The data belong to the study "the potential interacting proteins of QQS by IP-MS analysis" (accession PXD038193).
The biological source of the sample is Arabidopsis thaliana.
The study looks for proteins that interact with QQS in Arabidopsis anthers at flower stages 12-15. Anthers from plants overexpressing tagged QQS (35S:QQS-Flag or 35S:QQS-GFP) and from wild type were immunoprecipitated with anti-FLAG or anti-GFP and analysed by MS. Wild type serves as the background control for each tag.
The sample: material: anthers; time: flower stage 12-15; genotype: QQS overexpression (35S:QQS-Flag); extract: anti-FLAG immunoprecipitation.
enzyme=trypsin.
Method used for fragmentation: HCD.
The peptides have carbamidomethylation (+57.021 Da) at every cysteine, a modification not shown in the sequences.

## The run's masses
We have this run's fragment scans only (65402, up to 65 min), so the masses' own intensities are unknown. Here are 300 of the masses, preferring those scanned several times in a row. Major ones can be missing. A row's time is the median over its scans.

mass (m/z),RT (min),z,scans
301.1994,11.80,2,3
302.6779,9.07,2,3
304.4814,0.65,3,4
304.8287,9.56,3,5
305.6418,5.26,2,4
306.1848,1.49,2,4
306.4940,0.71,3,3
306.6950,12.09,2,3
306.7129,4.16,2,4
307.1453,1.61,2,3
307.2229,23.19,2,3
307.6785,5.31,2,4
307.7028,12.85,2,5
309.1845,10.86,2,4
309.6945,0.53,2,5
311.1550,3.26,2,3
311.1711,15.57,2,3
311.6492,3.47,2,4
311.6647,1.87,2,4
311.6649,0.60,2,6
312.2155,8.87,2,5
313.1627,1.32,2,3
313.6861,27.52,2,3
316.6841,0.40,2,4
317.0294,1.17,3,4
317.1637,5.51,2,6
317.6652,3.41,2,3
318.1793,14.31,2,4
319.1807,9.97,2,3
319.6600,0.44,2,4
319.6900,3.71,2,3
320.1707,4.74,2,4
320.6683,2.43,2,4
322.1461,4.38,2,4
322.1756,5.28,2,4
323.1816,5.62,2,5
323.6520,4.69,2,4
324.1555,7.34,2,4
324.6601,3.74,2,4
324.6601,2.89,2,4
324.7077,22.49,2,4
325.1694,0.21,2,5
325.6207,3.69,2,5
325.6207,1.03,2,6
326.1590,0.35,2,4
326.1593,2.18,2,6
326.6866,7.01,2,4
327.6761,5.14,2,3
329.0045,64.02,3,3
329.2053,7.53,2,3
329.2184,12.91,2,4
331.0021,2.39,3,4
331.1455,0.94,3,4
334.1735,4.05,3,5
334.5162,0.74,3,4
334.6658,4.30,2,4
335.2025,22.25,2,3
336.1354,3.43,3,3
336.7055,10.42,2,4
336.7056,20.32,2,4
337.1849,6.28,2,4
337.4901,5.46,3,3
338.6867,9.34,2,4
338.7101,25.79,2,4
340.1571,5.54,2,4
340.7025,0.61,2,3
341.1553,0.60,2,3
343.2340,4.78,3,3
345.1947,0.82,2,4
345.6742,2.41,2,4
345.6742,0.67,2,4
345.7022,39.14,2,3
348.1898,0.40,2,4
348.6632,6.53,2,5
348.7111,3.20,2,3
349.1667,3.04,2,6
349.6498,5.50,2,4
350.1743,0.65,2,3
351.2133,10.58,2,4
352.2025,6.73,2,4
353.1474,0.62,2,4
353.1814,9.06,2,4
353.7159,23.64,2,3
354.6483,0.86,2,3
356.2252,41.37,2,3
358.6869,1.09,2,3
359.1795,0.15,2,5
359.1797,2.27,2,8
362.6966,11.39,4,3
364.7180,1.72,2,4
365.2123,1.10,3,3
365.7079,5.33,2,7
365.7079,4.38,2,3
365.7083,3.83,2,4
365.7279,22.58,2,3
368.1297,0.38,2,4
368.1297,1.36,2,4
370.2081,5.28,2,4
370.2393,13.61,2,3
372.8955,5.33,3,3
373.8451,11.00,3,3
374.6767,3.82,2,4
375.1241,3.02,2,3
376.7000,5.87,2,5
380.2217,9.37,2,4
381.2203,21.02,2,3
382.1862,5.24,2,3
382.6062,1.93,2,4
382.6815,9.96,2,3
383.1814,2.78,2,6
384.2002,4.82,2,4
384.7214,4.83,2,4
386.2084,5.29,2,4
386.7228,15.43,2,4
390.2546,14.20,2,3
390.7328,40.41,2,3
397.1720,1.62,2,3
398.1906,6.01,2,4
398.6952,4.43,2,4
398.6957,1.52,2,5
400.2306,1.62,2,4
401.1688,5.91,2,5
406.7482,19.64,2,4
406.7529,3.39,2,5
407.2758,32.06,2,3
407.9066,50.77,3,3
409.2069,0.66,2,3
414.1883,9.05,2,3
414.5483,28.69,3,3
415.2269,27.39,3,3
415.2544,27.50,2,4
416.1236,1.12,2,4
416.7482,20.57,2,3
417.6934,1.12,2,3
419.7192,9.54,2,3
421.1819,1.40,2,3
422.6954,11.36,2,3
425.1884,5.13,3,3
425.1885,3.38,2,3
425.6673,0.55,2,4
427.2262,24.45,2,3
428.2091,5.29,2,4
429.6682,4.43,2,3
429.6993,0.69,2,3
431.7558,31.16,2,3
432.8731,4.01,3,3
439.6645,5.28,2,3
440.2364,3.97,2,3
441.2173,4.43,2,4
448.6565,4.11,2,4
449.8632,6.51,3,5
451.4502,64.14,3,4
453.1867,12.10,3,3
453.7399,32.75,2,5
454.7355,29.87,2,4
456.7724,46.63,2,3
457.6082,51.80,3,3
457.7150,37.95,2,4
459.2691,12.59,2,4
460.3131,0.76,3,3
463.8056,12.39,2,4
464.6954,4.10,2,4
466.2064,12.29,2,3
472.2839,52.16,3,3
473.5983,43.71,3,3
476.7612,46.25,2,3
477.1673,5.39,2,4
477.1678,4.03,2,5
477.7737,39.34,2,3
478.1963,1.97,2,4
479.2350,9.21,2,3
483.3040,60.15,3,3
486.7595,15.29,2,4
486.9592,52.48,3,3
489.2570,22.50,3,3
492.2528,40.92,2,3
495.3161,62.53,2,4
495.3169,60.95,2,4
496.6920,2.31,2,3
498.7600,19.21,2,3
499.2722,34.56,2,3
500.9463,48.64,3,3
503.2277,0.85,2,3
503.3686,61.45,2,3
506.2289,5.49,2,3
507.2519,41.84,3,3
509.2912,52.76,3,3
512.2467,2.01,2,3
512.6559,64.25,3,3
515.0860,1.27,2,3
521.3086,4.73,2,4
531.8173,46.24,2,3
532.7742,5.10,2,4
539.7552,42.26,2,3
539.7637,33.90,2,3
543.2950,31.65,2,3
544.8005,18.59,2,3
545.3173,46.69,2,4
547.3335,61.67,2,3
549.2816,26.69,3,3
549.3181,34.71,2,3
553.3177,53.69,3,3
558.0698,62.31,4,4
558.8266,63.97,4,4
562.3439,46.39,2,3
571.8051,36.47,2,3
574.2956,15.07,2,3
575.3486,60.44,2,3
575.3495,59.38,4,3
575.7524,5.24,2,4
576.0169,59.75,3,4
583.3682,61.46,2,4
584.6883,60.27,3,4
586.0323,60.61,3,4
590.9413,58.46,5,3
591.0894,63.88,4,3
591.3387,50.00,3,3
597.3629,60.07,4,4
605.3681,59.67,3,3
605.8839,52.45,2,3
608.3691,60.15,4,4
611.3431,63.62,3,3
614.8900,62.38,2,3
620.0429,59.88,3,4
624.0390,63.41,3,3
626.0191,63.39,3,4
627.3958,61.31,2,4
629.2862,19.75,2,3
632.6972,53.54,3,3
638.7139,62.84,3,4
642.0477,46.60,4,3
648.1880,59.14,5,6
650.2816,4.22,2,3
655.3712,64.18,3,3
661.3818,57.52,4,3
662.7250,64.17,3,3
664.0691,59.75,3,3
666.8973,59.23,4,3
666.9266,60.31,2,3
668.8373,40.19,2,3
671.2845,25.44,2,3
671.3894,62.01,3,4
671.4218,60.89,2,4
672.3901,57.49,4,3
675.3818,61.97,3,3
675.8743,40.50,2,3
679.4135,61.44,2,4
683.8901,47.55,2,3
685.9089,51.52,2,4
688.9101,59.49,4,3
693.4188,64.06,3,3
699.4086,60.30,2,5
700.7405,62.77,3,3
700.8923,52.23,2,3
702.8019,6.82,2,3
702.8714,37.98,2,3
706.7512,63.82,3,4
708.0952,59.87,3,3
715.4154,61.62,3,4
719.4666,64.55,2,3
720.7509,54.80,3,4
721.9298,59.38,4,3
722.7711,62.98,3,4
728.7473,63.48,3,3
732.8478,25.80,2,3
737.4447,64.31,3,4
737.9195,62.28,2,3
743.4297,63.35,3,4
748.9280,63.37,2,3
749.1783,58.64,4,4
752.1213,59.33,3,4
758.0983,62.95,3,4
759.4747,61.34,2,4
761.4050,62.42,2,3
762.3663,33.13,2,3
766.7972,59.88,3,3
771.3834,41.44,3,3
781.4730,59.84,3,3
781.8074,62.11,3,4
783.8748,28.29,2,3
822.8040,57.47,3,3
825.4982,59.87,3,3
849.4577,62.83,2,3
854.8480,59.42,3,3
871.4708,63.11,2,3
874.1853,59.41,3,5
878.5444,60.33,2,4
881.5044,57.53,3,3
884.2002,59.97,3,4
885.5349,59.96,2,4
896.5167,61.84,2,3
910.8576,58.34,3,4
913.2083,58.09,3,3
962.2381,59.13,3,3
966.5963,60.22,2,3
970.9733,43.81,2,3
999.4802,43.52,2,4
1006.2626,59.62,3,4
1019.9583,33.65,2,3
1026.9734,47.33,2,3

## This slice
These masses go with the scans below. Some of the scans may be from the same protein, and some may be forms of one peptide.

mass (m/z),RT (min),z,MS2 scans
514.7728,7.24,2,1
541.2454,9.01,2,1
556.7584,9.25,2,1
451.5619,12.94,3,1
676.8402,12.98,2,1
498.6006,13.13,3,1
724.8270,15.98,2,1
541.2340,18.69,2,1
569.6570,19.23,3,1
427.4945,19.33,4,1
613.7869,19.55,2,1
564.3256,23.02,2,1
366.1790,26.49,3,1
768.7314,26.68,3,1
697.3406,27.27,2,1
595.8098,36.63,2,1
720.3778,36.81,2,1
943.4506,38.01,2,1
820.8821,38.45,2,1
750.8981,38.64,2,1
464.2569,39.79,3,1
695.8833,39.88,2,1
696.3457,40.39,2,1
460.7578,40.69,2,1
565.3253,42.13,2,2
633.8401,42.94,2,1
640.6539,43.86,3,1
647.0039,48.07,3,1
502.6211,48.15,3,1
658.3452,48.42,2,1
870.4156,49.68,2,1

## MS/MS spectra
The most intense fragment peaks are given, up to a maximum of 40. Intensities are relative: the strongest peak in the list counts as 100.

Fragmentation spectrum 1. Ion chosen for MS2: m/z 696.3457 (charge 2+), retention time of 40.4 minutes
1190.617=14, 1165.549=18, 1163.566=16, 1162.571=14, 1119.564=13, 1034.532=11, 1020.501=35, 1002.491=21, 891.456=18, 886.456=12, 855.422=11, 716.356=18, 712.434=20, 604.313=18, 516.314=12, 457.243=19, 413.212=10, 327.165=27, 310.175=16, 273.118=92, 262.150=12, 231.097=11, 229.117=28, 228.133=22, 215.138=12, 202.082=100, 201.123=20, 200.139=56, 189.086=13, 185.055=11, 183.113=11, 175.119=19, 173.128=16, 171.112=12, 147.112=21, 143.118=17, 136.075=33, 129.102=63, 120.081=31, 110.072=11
Fragment assignments:
| m/z | ion |
|---|---|
| 120.081 | imm. F |
| 129.102 | y(1)-H2O |
| 136.075 | imm. Y |
| 143.118 | int. AV-CO |
| 147.112 | y(1) |
| 171.112 | int. AV |
| 173.128 | int. TV-CO |
| 183.113 | int. TV-H2O |
| 185.055 | b(2)-NH3 |
| 189.086 | int. ST |
| 201.123 | int. TV |
| 202.082 | b(2) |
| 229.117 | int. VE |
| 273.118 | b(3) |
| 310.175 | y(2) |
| 457.243 | y(3) |
| 604.313 | y(4) |
| 891.456 | y(7) |
| 1002.491 | y(8)-H2O |
| 1020.501 | y(8) |
| 1119.564 | y(9) |
Best hit: SNAVESTVFFYK, secure
Source protein: 14-3-3-like protein GF14 epsilon (GRF10, P48347)

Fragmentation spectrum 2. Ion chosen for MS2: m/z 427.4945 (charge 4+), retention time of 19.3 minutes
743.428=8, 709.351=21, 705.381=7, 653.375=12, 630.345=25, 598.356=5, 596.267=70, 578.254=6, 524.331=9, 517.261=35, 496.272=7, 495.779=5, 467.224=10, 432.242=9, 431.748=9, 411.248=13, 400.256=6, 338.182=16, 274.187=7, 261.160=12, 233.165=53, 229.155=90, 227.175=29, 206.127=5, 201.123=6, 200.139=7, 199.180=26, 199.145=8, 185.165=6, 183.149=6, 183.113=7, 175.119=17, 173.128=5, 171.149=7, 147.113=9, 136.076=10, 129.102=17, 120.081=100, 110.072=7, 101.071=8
Fragment assignments:
| m/z | ion |
|---|---|
| 101.071 | imm. Q |
| 110.072 | imm. H |
| 175.119 | y(1) |
| 206.127 | y(3)++ |
| 274.187 | y(2) |
| 411.248 | y(3) |
| 431.748 | y(7)-H2O++ |
| 432.242 | y(7)-NH3++ |
| 495.779 | y(8)-H2O++ |
| 496.272 | y(8)-NH3++ |
| 524.331 | y(4) |
| 598.356 | b(6) |
| 653.375 | y(5) |
Best hit: KPLTGTTQQVEIHVR, probable
Source protein: Aspartate--tRNA ligase 1, cytoplasmic (At4g26870, Q8H104)

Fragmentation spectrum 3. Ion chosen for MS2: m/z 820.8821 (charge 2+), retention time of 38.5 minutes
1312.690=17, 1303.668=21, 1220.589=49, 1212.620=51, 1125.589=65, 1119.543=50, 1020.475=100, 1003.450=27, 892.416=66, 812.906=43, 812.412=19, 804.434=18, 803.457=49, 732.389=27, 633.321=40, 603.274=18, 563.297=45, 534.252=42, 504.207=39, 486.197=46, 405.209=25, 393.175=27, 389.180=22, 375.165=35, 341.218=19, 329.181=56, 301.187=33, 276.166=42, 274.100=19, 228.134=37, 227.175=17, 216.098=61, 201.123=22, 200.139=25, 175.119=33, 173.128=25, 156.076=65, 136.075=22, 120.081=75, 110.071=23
Fragment assignments:
| m/z | ion |
|---|---|
| 120.081 | imm. F |
| 173.128 | int. TV-CO |
| 175.119 | y(1) |
| 200.139 | int. VQ-CO |
| 201.123 | int. TV |
| 228.134 | int. VQ |
| 274.100 | b(3) |
| 276.166 | y(2) |
| 329.181 | int. TVQ |
| 393.175 | int. SGFT |
| 405.209 | y(3) |
| 504.207 | b(5)-H2O |
| 534.252 | y(4) |
| 603.274 | b(6)-H2O |
| 633.321 | y(5) |
| 732.389 | y(6) |
| 892.416 | y(7) |
| 1003.450 | y(8)-NH3 |
| 1020.475 | y(8) |
| 1119.543 | y(9) |
| 1220.589 | y(10) |
Best hit: ESGFTVQCVVEETR, secure
Source protein: Aspartate--tRNA ligase 1, cytoplasmic (At4g26870, Q8H104)

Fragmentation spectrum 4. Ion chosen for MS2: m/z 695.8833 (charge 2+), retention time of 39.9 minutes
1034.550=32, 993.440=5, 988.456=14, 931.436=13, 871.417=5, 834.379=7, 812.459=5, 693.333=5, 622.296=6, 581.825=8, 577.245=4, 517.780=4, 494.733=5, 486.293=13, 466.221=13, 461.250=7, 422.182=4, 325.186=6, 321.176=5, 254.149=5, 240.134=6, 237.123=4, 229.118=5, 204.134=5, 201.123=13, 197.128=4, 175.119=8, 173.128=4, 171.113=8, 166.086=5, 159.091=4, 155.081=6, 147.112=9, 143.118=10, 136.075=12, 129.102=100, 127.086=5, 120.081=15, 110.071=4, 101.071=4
Fragment assignments:
| m/z | ion |
|---|---|
| 120.081 | imm. F |
| 129.102 | y(1)-H2O |
| 147.112 | y(1) |
| 201.123 | a(2) |
| 229.118 | b(2) |
| 321.176 | y(3) |
| 517.780 | y(9)++ |
| 581.825 | y(10)++ |
| 1034.550 | y(9) |
Best hit: DLKPENFLLSSK, probable
Source protein: Calcium-dependent protein kinase 21 (CPK21, Q9ZSA2) (or a close relative)

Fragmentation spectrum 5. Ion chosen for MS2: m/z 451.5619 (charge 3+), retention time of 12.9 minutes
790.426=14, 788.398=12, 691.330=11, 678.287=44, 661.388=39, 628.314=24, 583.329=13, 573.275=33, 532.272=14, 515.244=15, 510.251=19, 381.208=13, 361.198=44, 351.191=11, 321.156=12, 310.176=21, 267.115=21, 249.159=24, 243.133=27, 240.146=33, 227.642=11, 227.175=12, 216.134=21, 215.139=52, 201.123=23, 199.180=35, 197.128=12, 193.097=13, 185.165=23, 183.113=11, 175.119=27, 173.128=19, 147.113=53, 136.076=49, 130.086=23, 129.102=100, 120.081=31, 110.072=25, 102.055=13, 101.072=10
Fragment assignments:
| m/z | ion |
|---|---|
| 101.072 | imm. Q |
| 102.055 | imm. E |
| 129.102 | y(1)-H2O |
| 130.086 | y(1)-NH3 |
| 136.076 | imm. Y |
| 147.113 | y(1) |
| 310.176 | y(2) |
| 381.208 | y(3) |
| 510.251 | y(4) |
| 515.244 | b(5) |
Best hit: KEAADQSLEAYK, probable
Source protein: 14-3-3-like protein GF14 epsilon (GRF10, P48347)

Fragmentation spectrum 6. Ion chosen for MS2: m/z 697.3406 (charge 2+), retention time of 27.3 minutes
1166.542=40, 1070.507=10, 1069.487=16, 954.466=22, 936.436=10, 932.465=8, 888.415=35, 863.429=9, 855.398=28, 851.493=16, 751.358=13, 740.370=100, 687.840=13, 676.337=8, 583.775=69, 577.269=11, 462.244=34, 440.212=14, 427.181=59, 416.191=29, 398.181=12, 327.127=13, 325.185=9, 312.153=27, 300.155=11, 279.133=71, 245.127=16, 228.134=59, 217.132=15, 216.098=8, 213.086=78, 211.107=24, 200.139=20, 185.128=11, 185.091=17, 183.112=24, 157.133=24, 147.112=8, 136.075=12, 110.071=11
Fragment assignments:
| m/z | ion |
|---|---|
| 110.071 | imm. H |
| 136.075 | imm. Y |
| 185.091 | int. PD-CO |
| 200.139 | a(2) |
| 211.107 | b(2)-NH3 |
| 213.086 | int. PD |
| 228.134 | b(2) |
| 279.133 | y(2) |
| 312.153 | int. PDV |
| 325.185 | b(3) |
| 327.127 | int. NPD |
| 398.181 | y(3)-H2O |
| 416.191 | y(3) |
| 427.181 | int. PDVD |
| 440.212 | b(4) |
| 462.244 | int. PQVH |
| 583.775 | y(10)++ |
| 740.370 | y(6) |
| 751.358 | b(7) |
| 855.398 | y(7) |
| 954.466 | y(8) |
| 1069.487 | y(9) |
| 1166.542 | y(10) |
Best hit: INPDVDPQVHPY, secure
Source protein: Diaminopimelate decarboxylase 1, chloroplastic (LYSA1, Q949X7) (or a close relative)

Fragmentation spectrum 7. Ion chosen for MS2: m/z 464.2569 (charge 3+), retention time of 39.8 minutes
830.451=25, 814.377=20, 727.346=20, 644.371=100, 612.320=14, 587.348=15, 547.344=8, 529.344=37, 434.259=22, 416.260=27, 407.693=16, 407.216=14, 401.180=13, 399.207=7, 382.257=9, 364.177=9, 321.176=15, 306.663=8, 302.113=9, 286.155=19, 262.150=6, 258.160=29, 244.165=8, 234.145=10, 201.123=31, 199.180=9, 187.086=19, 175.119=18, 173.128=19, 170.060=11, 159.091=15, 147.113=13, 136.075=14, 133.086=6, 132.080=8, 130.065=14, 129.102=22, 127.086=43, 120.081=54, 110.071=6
Fragment assignments:
| m/z | ion |
|---|---|
| 120.081 | imm. F |
| 129.102 | y(1)-H2O |
| 147.113 | y(1) |
| 201.123 | a(2) |
| 234.145 | y(2) |
| 321.176 | y(3) |
| 434.259 | y(4) |
| 547.344 | y(5) |
Best hit: DLKPENFLLSSK, probable
Source protein: Calcium-dependent protein kinase 21 (CPK21, Q9ZSA2) (or a close relative)

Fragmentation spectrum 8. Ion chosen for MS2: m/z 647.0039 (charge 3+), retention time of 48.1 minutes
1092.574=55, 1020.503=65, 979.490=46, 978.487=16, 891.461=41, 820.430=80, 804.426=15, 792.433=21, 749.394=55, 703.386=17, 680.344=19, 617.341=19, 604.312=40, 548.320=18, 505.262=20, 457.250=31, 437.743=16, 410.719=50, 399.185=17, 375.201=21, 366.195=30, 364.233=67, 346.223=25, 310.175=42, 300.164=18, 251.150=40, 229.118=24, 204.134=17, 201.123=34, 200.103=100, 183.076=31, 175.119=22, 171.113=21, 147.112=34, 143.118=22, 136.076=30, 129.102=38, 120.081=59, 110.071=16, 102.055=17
Compared with scan 1, this peptide measures about 547.31 Da heavier. The peaks in common include that scan's y(1), y(2), y(4), y(7) and y(8). Shifted by that mass: that scan's b(2) to 749.394 (b(7) here), b(3) to 820.430 (b(8) here).
Fragment assignments:
| m/z | ion |
|---|---|
| 102.055 | imm. E |
| 110.071 | imm. H |
| 120.081 | imm. F |
| 129.102 | y(1)-H2O |
| 136.076 | imm. Y |
| 143.118 | int. AV-CO |
| 147.112 | y(1) |
| 171.113 | int. AV |
| 201.123 | int. TV |
| 229.118 | int. VE |
| 251.150 | b(2) |
| 310.175 | y(2) |
| 346.223 | b(3)-H2O |
| 364.233 | b(3) |
| 366.195 | b(7)-H2O++ |
| 375.201 | b(7)++ |
| 410.719 | b(8)++ |
| 548.320 | b(5) |
| 604.312 | y(4) |
| 617.341 | b(6)-H2O |
| 703.386 | y(5) |
| 749.394 | b(7) |
| 792.433 | a(8) |
| 804.426 | y(6) |
| 820.430 | b(8) |
| 891.461 | y(7) |
| 1020.503 | y(8) |
Best hit: HLIPSSNAVESTVFFYK, secure
Source protein: 14-3-3-like protein GF14 epsilon (GRF10, P48347)

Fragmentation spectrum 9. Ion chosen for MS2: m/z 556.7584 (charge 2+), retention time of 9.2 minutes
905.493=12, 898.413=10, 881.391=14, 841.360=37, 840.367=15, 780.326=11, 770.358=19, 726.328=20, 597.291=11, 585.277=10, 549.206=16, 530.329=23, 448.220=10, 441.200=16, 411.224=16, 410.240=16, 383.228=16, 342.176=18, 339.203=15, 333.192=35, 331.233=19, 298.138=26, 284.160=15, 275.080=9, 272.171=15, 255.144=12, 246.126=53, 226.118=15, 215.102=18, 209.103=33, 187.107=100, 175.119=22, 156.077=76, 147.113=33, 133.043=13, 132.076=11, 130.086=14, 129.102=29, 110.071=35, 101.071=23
Fragment assignments:
| m/z | ion |
|---|---|
| 101.071 | imm. Q |
| 110.071 | imm. H |
| 129.102 | y(1)-H2O |
| 130.086 | y(1)-NH3 |
| 147.113 | y(1) |
| 187.107 | a(2) |
| 215.102 | b(2) |
| 333.192 | y(2) |
| 342.176 | int. VQN |
| 441.200 | y(7)-NH3++ |
| 448.220 | y(3) |
| 585.277 | y(4) |
| 770.358 | y(6) |
| 780.326 | b(7) |
| 881.391 | y(7)-NH3 |
| 898.413 | y(7) |
Best hit: DVQNAHDWK, secure
Source protein: Photosystem I chlorophyll a/b-binding protein 5, chloroplastic (LHCA5, Q9C639)

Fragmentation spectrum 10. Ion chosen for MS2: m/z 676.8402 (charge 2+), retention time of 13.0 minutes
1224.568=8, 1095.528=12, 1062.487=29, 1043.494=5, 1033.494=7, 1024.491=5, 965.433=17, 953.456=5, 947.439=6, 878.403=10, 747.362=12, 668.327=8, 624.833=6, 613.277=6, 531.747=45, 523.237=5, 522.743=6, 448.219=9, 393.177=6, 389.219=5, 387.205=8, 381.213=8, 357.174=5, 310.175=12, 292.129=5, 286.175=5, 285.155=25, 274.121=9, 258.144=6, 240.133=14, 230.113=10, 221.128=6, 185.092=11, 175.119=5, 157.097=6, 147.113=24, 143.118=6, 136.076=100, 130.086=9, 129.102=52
Same neutral mass as scan 5, at another charge and at about the same time. The peaks in common include scan 5's y(1), y(2) and y(3).
Fragment assignments:
| m/z | ion |
|---|---|
| 129.102 | y(1)-H2O |
| 130.086 | y(1)-NH3 |
| 136.076 | imm. Y |
| 147.113 | y(1) |
| 240.133 | b(2)-H2O |
| 258.144 | b(2) |
| 310.175 | y(2) |
| 381.213 | y(3) |
| 668.327 | prec-NH3++ |
| 953.456 | y(8) |
| 1024.491 | y(9) |
| 1043.494 | b(10) |
| 1095.528 | y(10) |
| 1224.568 | y(11) |
Best hit: KEAADQSLEAYK, secure
Source protein: 14-3-3-like protein GF14 epsilon (GRF10, P48347)

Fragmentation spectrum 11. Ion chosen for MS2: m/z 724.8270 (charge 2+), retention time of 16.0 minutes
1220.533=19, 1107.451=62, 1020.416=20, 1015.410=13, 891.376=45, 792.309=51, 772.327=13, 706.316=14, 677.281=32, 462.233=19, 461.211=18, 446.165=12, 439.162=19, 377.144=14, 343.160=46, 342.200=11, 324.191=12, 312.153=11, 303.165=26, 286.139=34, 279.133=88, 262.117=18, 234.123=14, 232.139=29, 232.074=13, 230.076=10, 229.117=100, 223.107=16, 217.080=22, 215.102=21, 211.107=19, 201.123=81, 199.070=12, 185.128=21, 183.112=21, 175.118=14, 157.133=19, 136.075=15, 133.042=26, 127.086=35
Fragment assignments:
| m/z | ion |
|---|---|
| 175.118 | y(1) |
| 199.070 | int. SE-H2O |
| 201.123 | a(2) |
| 211.107 | b(2)-H2O |
| 215.102 | int. VD |
| 217.080 | int. SE |
| 229.117 | b(2) |
| 230.076 | int. DN |
| 232.139 | y(2) |
| 324.191 | b(3)-H2O |
| 342.200 | b(3) |
| 461.211 | y(4) |
| 677.281 | y(6) |
| 792.309 | y(7) |
| 891.376 | y(8) |
| 1020.416 | y(9) |
| 1107.451 | y(10) |
| 1220.533 | y(11) |
Best hit: EVISEVDTDNDGR, secure
Source protein: Calcium-dependent protein kinase 21 (CPK21, Q9ZSA2)

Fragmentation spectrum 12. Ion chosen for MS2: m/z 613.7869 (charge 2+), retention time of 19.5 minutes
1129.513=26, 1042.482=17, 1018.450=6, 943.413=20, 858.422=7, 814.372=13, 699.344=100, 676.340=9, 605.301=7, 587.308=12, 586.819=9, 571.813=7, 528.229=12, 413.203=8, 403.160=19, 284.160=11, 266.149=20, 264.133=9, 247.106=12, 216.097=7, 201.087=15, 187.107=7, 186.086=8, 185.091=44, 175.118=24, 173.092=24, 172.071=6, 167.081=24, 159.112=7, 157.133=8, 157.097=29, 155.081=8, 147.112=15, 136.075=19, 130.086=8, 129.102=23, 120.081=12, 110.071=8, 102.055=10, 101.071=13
Fragment assignments:
| m/z | ion |
|---|---|
| 102.055 | imm. E |
| 136.075 | imm. Y |
| 157.097 | a(2) |
| 159.112 | int. SV-CO |
| 167.081 | b(2)-H2O |
| 175.118 | y(1) |
| 185.091 | b(2) |
| 187.107 | int. SV |
| 266.149 | b(3)-H2O |
| 284.160 | b(3) |
| 413.203 | b(4) |
| 528.229 | b(5) |
| 699.344 | y(5) |
| 814.372 | y(6) |
| 943.413 | y(7) |
| 1042.482 | y(8) |
| 1129.513 | y(9) |
Best hit: PSVEDPYYTR, secure
Source protein: Chloroplastic import inner membrane translocase subunit HP30-2 (HP30-2, Q9FLT9)

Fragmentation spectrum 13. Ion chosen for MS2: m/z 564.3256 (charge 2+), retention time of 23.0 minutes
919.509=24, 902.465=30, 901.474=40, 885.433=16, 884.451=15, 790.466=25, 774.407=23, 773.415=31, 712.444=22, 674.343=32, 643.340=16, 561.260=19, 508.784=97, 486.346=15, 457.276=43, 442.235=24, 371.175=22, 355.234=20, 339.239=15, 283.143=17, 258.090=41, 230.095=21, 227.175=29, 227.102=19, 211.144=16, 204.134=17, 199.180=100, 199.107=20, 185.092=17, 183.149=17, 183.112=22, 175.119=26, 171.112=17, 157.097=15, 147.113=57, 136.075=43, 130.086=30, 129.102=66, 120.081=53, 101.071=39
Fragment assignments:
| m/z | ion |
|---|---|
| 101.071 | imm. Q |
| 175.119 | y(1) |
| 199.180 | a(2) |
| 227.175 | b(2) |
| 355.234 | b(3) |
| 442.235 | y(7)-H2O++ |
| 561.260 | y(4) |
| 674.343 | y(5) |
| 773.415 | y(6) |
| 884.451 | y(7)-NH3 |
| 901.474 | y(7) |
Best hit: IIQVIEQER, secure
Source protein: Protein EDS1 (EDS1, Q9SU72)

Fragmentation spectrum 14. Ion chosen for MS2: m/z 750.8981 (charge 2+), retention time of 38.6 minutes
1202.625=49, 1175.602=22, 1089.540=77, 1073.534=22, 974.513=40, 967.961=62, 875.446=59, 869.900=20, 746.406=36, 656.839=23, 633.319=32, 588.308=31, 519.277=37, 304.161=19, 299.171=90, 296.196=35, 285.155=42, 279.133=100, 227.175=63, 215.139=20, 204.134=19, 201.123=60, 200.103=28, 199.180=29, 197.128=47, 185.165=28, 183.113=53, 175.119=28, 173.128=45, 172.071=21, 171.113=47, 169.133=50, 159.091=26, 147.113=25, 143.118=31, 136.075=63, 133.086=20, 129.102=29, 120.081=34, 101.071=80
Fragment assignments:
| m/z | ion |
|---|---|
| 101.071 | imm. Q |
| 143.118 | a(2) |
| 171.113 | b(2) |
| 175.119 | y(1) |
| 299.171 | b(3) |
| 304.161 | y(2) |
| 633.319 | y(5) |
| 656.839 | y(11)-H2O++ |
| 746.406 | y(6) |
| 875.446 | y(7) |
| 974.513 | y(8) |
| 1089.540 | y(9) |
| 1202.625 | y(10) |
Best hit: VAQLDVELTVEER, secure
Source protein: 14-3-3-like protein GF14 epsilon (GRF10, P48347)

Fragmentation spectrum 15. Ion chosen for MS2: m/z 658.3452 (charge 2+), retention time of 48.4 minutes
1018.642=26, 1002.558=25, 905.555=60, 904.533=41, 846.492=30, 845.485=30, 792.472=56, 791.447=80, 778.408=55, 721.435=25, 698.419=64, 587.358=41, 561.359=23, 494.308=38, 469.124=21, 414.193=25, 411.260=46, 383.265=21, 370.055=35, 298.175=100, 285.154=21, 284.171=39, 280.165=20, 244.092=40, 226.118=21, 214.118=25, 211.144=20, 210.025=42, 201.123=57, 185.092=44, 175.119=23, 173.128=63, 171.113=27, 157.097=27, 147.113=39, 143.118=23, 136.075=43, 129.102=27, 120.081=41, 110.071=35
Fragment assignments: nothing assigned
Best hit: none found

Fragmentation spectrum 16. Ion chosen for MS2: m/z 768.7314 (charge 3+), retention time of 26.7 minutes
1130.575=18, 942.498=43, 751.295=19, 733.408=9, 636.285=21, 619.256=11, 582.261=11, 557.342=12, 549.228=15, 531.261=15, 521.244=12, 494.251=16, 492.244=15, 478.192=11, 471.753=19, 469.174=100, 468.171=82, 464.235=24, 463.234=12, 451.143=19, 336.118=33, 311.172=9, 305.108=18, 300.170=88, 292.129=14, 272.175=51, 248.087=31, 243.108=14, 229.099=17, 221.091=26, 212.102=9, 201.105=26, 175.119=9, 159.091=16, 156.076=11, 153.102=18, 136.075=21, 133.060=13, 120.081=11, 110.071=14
Fragment assignments:
| m/z | ion |
|---|---|
| 110.071 | imm. H |
| 175.119 | y(1) |
| 201.105 | a(2) |
| 229.099 | b(2) |
| 463.234 | y(9)-NH3++ |
| 471.753 | y(9)++ |
| 531.261 | b(9)++ |
| 557.342 | y(5) |
| 942.498 | y(9) |
| 1130.575 | y(11) |
Best hit: PMTQPIHQQISTPSSNPVSVR, probable
Source protein: Calcium-dependent protein kinase 21 (CPK21, Q9ZSA2)

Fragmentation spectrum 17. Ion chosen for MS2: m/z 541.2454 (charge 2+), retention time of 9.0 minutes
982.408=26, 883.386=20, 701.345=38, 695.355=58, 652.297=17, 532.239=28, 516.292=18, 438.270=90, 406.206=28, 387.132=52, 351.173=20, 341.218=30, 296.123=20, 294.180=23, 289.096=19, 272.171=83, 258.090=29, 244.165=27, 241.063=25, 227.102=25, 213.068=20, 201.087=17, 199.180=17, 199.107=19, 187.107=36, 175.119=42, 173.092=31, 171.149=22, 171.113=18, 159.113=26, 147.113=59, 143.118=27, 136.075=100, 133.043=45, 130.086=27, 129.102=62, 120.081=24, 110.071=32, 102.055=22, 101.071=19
Fragment assignments:
| m/z | ion |
|---|---|
| 102.055 | imm. E |
| 120.081 | imm. F |
| 129.102 | y(1)-H2O |
| 130.086 | y(1)-NH3 |
| 147.113 | y(1) |
| 159.113 | a(2) |
| 187.107 | b(2) |
| 294.180 | y(2) |
| 532.239 | prec-H2O++ |
| 652.297 | y(5) |
| 982.408 | y(8) |
Best hit: VSNEENDFK, secure
Source protein: Protein EDS1 (EDS1, Q9SU72)

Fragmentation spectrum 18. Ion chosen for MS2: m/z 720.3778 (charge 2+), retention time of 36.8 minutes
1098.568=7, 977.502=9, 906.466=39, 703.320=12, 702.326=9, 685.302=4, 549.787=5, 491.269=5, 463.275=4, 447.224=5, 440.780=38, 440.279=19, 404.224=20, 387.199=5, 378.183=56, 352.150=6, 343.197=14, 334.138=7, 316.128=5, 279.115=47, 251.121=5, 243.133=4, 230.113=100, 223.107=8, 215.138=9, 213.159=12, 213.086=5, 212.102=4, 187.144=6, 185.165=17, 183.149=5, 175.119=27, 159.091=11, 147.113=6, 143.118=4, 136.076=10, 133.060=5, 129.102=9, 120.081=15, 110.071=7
Fragment assignments:
| m/z | ion |
|---|---|
| 110.071 | imm. H |
| 136.076 | imm. Y |
| 175.119 | y(1) |
| 185.165 | a(2) |
| 213.159 | b(2) |
| 549.787 | y(9)++ |
| 1098.568 | y(9) |
Best hit: LVEPLDIANYHR, outside chance; alternatively ELVGSSSFSRSKR, outside chance
Another sequence also explains some of the peaks.
Source protein: Protein EDS1 (EDS1, Q9SU72), if the peptide is right

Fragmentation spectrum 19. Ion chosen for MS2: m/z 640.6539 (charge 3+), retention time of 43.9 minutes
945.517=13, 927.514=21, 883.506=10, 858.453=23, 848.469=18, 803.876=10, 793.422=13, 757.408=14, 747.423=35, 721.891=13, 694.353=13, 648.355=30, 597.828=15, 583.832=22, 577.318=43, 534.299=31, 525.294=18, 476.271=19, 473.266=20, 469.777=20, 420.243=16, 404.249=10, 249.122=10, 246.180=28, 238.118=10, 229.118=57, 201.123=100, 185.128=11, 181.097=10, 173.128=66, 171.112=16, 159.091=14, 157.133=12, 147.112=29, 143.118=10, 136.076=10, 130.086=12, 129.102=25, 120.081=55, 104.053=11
Fragment assignments:
| m/z | ion |
|---|---|
| 120.081 | imm. F |
| 129.102 | y(1)-H2O |
| 130.086 | y(1)-NH3 |
| 147.112 | y(1) |
| 173.128 | a(2) |
| 201.123 | b(2) |
| 246.180 | y(2) |
| 404.249 | y(4) |
| 803.876 | y(14)++ |
Best hit: SLIANTCCFVNHVTGVK, probable
Source protein: Diaminopimelate decarboxylase 1, chloroplastic (LYSA1, Q949X7) (or a close relative)

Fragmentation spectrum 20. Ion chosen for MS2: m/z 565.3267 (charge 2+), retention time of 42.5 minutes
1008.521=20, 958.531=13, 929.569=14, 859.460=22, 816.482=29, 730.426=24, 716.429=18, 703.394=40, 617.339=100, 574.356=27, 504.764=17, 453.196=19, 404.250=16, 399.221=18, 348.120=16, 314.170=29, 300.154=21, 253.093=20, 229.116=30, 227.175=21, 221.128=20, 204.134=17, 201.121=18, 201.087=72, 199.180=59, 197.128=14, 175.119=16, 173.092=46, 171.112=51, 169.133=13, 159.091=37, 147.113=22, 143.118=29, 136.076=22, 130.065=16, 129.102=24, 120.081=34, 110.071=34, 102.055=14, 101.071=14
Fragment assignments:
| m/z | ion |
|---|---|
| 102.055 | imm. E |
| 129.102 | y(1)-H2O |
| 147.113 | y(1) |
| 173.092 | a(2) |
| 201.087 | b(2) |
| 204.134 | y(2) |
| 300.154 | int. LEG |
| 314.170 | b(3) |
| 404.250 | y(4) |
| 574.356 | y(6) |
| 703.394 | y(7) |
| 816.482 | y(8) |
| 929.569 | y(9) |
Best hit: AELLEGLSIGK, secure
Source protein: Alpha/beta-Hydrolases superfamily protein (At5g21950, A0A1P8BDU6)

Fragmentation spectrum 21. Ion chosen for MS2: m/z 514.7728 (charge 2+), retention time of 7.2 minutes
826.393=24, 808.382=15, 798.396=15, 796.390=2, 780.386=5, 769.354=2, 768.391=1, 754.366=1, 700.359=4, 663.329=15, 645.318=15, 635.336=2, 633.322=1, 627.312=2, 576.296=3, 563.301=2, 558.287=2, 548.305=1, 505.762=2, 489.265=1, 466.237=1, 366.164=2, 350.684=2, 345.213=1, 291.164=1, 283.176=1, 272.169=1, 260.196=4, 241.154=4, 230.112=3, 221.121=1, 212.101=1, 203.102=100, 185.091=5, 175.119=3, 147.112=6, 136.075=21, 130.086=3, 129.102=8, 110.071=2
Fragment assignments:
| m/z | ion |
|---|---|
| 110.071 | imm. H |
| 129.102 | y(1)-H2O |
| 130.086 | y(1)-NH3 |
| 147.112 | y(1) |
| 212.101 | b(3)-H2O |
| 230.112 | b(3) |
| 260.196 | y(2) |
| 350.684 | y(6)++ |
| 466.237 | b(5) |
| 505.762 | prec-H2O++ |
| 563.301 | y(5) |
| 700.359 | y(6) |
Best hit: AGTVHSSELK, probable
Source protein: Ribosomal RNA small subunit methyltransferase J (MAH20.10, Q93VT6)

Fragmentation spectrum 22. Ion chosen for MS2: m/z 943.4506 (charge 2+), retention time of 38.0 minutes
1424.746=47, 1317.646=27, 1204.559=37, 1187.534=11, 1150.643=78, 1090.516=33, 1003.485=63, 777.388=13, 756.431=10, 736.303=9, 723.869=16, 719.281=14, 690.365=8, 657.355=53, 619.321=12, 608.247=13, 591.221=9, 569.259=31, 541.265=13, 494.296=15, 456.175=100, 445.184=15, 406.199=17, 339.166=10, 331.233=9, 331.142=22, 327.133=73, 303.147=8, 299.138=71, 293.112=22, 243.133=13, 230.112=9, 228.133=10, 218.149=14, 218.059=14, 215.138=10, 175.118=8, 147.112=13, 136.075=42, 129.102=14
Fragment assignments:
| m/z | ion |
|---|---|
| 129.102 | y(1)-H2O |
| 136.075 | imm. Y |
| 147.112 | y(1) |
| 215.138 | int. EI-CO |
| 218.149 | y(2) |
| 228.133 | int. LN |
| 243.133 | int. EI |
| 293.112 | int. YE |
| 299.138 | a(2) |
| 327.133 | b(2) |
| 331.233 | y(3) |
| 406.199 | int. YEI |
| 456.175 | b(3) |
| 541.265 | a(4) |
| 569.259 | b(4) |
| 619.321 | y(5) |
| 690.365 | y(6) |
| 777.388 | y(7) |
| 1003.485 | y(9) |
| 1090.516 | y(10) |
| 1187.534 | y(11)-NH3 |
| 1204.559 | y(11) |
| 1317.646 | y(12) |
Best hit: YYEILNSPESACQLAK, secure
Source protein: 14-3-3-like protein GF14 epsilon (GRF10, P48347)

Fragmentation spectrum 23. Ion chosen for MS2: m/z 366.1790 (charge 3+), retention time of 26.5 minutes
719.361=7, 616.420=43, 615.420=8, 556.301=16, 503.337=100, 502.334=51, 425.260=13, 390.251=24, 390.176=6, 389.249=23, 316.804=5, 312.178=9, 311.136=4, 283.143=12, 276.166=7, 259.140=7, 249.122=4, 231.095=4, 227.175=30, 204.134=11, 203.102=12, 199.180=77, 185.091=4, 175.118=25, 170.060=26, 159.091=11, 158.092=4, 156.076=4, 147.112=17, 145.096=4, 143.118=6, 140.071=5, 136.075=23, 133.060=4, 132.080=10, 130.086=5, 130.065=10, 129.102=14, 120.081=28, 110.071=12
Fragment assignments:
| m/z | ion |
|---|---|
| 110.071 | imm. H |
| 120.081 | imm. F |
| 136.075 | imm. Y |
| 158.092 | y(1)-NH3 |
| 175.118 | y(1) |
| 203.102 | a(2) |
| 231.095 | b(2) |
| 312.178 | y(2) |
| 425.260 | y(3) |
| 556.301 | y(4) |
| 719.361 | y(5) |
Best hit: TEFYMLHR, secure
Source protein: Aspartate--tRNA ligase 1, cytoplasmic (At4g26870, Q8H104)

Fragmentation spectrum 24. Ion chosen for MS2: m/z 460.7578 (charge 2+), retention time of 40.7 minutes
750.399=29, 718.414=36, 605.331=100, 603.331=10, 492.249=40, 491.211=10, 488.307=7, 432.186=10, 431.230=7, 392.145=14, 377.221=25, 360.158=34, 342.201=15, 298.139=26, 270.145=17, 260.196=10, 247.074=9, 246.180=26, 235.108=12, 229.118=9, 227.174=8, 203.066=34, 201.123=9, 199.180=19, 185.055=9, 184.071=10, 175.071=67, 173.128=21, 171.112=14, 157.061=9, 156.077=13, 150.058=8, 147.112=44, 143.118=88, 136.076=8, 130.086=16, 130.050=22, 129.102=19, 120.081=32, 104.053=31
Fragment assignments:
| m/z | ion |
|---|---|
| 120.081 | imm. F |
| 129.102 | y(1)-H2O |
| 130.086 | y(1)-NH3 |
| 143.118 | a(2) |
| 147.112 | y(1) |
| 171.112 | b(2) |
| 260.196 | y(2) |
| 342.201 | int. EVI |
| 392.145 | int. FDE |
| 488.307 | y(4) |
| 491.211 | int. FDEV |
| 603.331 | y(5) |
| 750.399 | y(6) |
Best hit: GIFDEVIK, secure
Source protein: Calcium-dependent protein kinase 21 (CPK21, Q9ZSA2)

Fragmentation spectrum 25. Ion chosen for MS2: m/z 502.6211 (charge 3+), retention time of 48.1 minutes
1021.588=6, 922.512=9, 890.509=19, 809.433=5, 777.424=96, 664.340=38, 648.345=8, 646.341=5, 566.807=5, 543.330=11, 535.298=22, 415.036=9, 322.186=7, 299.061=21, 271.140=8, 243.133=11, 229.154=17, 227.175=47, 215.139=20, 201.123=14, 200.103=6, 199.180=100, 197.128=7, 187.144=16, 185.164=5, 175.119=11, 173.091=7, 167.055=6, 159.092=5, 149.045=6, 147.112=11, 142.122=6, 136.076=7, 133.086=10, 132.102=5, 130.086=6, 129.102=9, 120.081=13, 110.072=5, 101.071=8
Fragment assignments:
| m/z | ion |
|---|---|
| 101.071 | imm. Q |
| 110.072 | imm. H |
| 129.102 | y(1)-H2O |
| 130.086 | y(1)-NH3 |
| 147.112 | y(1) |
| 159.092 | imm. W |
| 187.144 | a(2) |
| 197.128 | b(2)-H2O |
| 215.139 | b(2) |
| 543.330 | y(4) |
| 566.807 | y(9)-NH3++ |
| 809.433 | y(6) |
| 922.512 | y(7) |
| 1021.588 | y(8) |
Best hit: ITAAQVLEHPWIK, secure
Source protein: Calcium-dependent protein kinase 21 (CPK21, Q9ZSA2) (or a close relative)

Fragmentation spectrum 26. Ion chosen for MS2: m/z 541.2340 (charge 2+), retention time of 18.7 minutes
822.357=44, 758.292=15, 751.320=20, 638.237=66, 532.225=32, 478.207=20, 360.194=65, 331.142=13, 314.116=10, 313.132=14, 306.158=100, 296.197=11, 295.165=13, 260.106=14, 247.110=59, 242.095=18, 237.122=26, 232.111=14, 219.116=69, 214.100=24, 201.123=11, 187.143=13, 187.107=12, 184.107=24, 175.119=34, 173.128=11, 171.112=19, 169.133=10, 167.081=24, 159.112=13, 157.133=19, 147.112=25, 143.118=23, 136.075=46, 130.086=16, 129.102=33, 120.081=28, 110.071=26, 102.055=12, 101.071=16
Fragment assignments:
| m/z | ion |
|---|---|
| 101.071 | a(1) |
| 175.119 | y(1) |
| 232.111 | a(2) |
| 242.095 | b(2)-H2O |
| 260.106 | b(2) |
| 306.158 | y(2) |
| 313.132 | b(3)-H2O |
| 314.116 | b(3)-NH3 |
| 331.142 | b(3) |
| 478.207 | y(4) |
| 532.225 | prec-H2O++ |
| 638.237 | y(5) |
| 751.320 | y(6) |
| 758.292 | b(7)-H2O |
| 822.357 | y(7) |
Best hit: QMAICGDMR, secure
Source protein: Aspartate--tRNA ligase 1, cytoplasmic (At4g26870, Q8H104)

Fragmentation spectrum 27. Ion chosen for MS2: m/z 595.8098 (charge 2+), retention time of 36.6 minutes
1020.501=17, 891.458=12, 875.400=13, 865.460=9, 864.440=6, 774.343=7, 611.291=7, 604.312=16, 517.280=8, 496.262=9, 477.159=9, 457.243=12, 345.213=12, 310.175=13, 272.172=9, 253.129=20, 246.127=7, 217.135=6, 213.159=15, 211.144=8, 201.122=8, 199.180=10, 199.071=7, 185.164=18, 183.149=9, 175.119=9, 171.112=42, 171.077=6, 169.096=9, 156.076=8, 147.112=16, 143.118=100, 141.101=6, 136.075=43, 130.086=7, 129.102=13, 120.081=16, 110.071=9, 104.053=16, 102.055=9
Against scan 1, this peptide measures about 201.07 Da lighter. Recurring here: that scan's y(1), y(2), y(3), y(4), y(7) and y(8).
Fragment assignments:
| m/z | ion |
|---|---|
| 102.055 | imm. E |
| 120.081 | imm. F |
| 129.102 | y(1)-H2O |
| 130.086 | y(1)-NH3 |
| 136.075 | imm. Y |
| 143.118 | a(2) |
| 147.112 | y(1) |
| 171.112 | b(2) |
| 201.122 | int. TV |
| 310.175 | y(2) |
| 457.243 | y(3) |
| 604.312 | y(4) |
| 891.458 | y(7) |
| 1020.501 | y(8) |
Best hit: AVESTVFFYK, secure
Source protein: 14-3-3-like protein GF14 epsilon (GRF10, P48347)

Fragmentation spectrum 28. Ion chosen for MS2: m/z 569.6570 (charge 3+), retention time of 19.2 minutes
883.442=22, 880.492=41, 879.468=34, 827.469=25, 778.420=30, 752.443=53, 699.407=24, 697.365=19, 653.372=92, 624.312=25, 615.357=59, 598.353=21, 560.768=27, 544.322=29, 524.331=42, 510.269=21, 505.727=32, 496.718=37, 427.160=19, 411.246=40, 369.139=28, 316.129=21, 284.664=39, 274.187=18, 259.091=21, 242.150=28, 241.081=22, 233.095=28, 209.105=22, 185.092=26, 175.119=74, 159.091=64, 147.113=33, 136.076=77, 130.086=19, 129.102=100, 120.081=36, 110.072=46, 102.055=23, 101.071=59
Same neutral mass as scan 2, in a different charge state and at about the same time. The peaks in common include scan 2's b(6), y(1), y(2), y(3), y(4) and y(5).
Fragment assignments:
| m/z | ion |
|---|---|
| 101.071 | imm. Q |
| 102.055 | imm. E |
| 110.072 | imm. H |
| 175.119 | y(1) |
| 274.187 | y(2) |
| 411.246 | y(3) |
| 524.331 | y(4) |
| 598.353 | b(6) |
| 653.372 | y(5) |
| 699.407 | b(7) |
| 752.443 | y(6) |
| 827.469 | b(8) |
| 880.492 | y(7) |
Best hit: KPLTGTTQQVEIHVR, secure
Source protein: Aspartate--tRNA ligase 1, cytoplasmic (At4g26870, Q8H104)
Probable co-eluting peptide: EMTYAQQLR/2 at m/z 570.28, with y(4) 544.322, y(5) 615.357, y(6) 778.420, y(7) 879.468

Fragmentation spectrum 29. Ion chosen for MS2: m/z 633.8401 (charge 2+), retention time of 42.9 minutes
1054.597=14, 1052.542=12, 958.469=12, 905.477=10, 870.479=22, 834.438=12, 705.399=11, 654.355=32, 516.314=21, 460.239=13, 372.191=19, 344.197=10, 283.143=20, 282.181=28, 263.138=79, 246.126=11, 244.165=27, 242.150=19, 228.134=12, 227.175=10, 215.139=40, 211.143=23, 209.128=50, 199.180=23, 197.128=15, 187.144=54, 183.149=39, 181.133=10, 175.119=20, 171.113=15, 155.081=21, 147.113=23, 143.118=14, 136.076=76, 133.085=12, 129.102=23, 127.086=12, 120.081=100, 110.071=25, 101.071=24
Fragment assignments:
| m/z | ion |
|---|---|
| 101.071 | imm. Q |
| 120.081 | imm. F |
| 129.102 | y(1)-H2O |
| 147.113 | y(1) |
| 187.144 | a(2) |
| 197.128 | b(2)-H2O |
| 215.139 | b(2) |
| 344.197 | b(3)-H2O |
| 705.399 | y(6) |
| 834.438 | y(7) |
| 905.477 | y(8) |
| 1052.542 | y(9) |
Best hit: LTFAEGIQM(ox)LK, secure
Source protein: Aspartate--tRNA ligase 1, cytoplasmic (At4g26870, Q8H104)

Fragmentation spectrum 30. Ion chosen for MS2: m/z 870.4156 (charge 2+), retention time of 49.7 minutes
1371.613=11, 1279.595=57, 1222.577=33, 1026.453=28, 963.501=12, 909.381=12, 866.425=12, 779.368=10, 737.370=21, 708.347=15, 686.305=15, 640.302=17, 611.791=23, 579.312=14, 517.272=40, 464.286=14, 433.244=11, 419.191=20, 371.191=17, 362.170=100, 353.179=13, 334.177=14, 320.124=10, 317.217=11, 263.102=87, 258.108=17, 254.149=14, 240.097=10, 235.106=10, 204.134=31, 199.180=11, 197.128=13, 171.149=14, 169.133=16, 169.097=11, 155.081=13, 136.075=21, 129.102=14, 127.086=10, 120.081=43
Fragment assignments:
| m/z | ion |
|---|---|
| 120.081 | imm. F |
| 127.086 | int. GP-CO |
| 129.102 | y(1)-H2O |
| 155.081 | int. GP |
| 169.133 | int. PV-CO |
| 197.128 | int. PV |
| 204.134 | y(2) |
| 235.106 | a(2) |
| 254.149 | int. VGP |
| 263.102 | b(2) |
| 317.217 | y(3) |
| 334.177 | a(3) |
| 362.170 | b(3) |
| 371.191 | int. DVVG |
| 464.286 | y(4) |
| 579.312 | y(5) |
| 611.791 | y(11)++ |
| 640.302 | y(12)++ |
| 866.425 | y(8) |
| 1026.453 | y(9) |
| 1222.577 | y(11) |
| 1279.595 | y(12) |
Best hit: FDVVGPVCESADFLGK, secure
Source protein: Diaminopimelate decarboxylase 1, chloroplastic (LYSA1, Q949X7) (or a close relative)

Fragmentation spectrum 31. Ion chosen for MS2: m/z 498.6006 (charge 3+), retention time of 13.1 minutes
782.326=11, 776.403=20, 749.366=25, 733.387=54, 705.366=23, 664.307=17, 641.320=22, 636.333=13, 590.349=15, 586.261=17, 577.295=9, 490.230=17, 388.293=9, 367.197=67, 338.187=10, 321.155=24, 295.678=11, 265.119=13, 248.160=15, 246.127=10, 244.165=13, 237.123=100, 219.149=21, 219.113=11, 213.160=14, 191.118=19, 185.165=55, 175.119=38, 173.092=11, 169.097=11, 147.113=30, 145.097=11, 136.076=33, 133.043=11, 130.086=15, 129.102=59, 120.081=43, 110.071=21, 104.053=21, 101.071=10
Fragment assignments:
| m/z | ion |
|---|---|
| 110.071 | imm. H |
| 129.102 | y(1)-H2O |
| 130.086 | y(1)-NH3 |
| 133.043 | imm. C(cam) |
| 147.113 | y(1) |
| 185.165 | a(2) |
| 213.160 | b(2) |
| 248.160 | y(2) |
| 577.295 | y(10)++ |
| 641.320 | y(12)++ |
Best hit: LVGAHCHLGSTITK, probable
Source protein: Diaminopimelate decarboxylase 1, chloroplastic (LYSA1, Q949X7) (or a close relative)

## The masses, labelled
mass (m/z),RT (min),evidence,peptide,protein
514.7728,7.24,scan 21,AGTVHSSELK,MAH20.10
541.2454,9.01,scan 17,VSNEENDFK,EDS1
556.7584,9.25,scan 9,DVQNAHDWK,LHCA5
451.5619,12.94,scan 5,KEAADQSLEAYK,GRF10
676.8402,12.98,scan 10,KEAADQSLEAYK,GRF10
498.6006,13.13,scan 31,LVGAHCHLGSTITK,LYSA1 (or a close relative)
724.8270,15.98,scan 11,EVISEVDTDNDGR,CPK21
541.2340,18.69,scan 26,QMAICGDMR,At4g26870
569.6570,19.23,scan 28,KPLTGTTQQVEIHVR,At4g26870
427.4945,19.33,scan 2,KPLTGTTQQVEIHVR,At4g26870
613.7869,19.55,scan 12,PSVEDPYYTR,HP30-2
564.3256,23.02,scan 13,IIQVIEQER,EDS1
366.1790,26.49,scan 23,TEFYMLHR,At4g26870
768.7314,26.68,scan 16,PMTQPIHQQISTPSSNPVSVR,CPK21
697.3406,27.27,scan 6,INPDVDPQVHPY,LYSA1 (or a close relative)
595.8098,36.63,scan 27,AVESTVFFYK,GRF10
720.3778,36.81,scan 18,LVEPLDIANYHR (only a guess),"EDS1, if the peptide is right"
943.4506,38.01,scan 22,YYEILNSPESACQLAK,GRF10
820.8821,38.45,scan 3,ESGFTVQCVVEETR,At4g26870
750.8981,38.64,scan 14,VAQLDVELTVEER,GRF10
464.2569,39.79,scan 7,DLKPENFLLSSK,CPK21 (or a close relative)
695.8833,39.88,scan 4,DLKPENFLLSSK,CPK21 (or a close relative)
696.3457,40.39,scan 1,SNAVESTVFFYK,GRF10
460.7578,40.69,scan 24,GIFDEVIK,CPK21
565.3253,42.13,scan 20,AELLEGLSIGK,Alpha/beta-Hydrolases superfamily protein (A0A1P8BDU6)
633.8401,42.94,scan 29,LTFAEGIQM(ox)LK,At4g26870
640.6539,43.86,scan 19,SLIANTCCFVNHVTGVK,LYSA1 (or a close relative)
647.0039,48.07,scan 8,HLIPSSNAVESTVFFYK,GRF10
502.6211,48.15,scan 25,ITAAQVLEHPWIK,CPK21 (or a close relative)
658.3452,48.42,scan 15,unknown,-
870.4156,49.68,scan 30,FDVVGPVCESADFLGK,LYSA1 (or a close relative)

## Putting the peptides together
- Scans 1, 5, 8, 10, 14, 22 and 27: 6 peptides of 14-3-3-like protein GF14 epsilon (GRF10, P48347). These scans cover residues 31-43, 108-124, 143-154 and 182-197 of its 254 residues.
- Scans 2, 3, 23, 26, 28 and 29: 5 peptides of Aspartate--tRNA ligase 1, cytoplasmic (At4g26870, Q8H104). These scans cover residues 110-123, 152-166, 286-294, 377-387 and 417-424 of its 532 residues.
- Scans 4, 7, 11, 16, 24 and 25: 5 peptides of Calcium-dependent protein kinase 21 (CPK21, Q9ZSA2). These scans cover residues 43-63, 204-215, 287-294, 327-339 and 494-506 of its 531 residues. 2 of the peptides could also come from a close relative.
- Scans 6, 19, 30 and 31: 4 peptides of Diaminopimelate decarboxylase 1, chloroplastic (LYSA1, Q949X7). These scans cover residues 214-225, 258-271, 344-360 and 404-419 of its 484 residues. Each could also come from a close relative.
- Scans 13 and 17: 2 peptides of Protein EDS1 (EDS1, Q9SU72). These scans cover residues 375-383 and 412-420 of its 623 residues. Scan 18 may belong here too.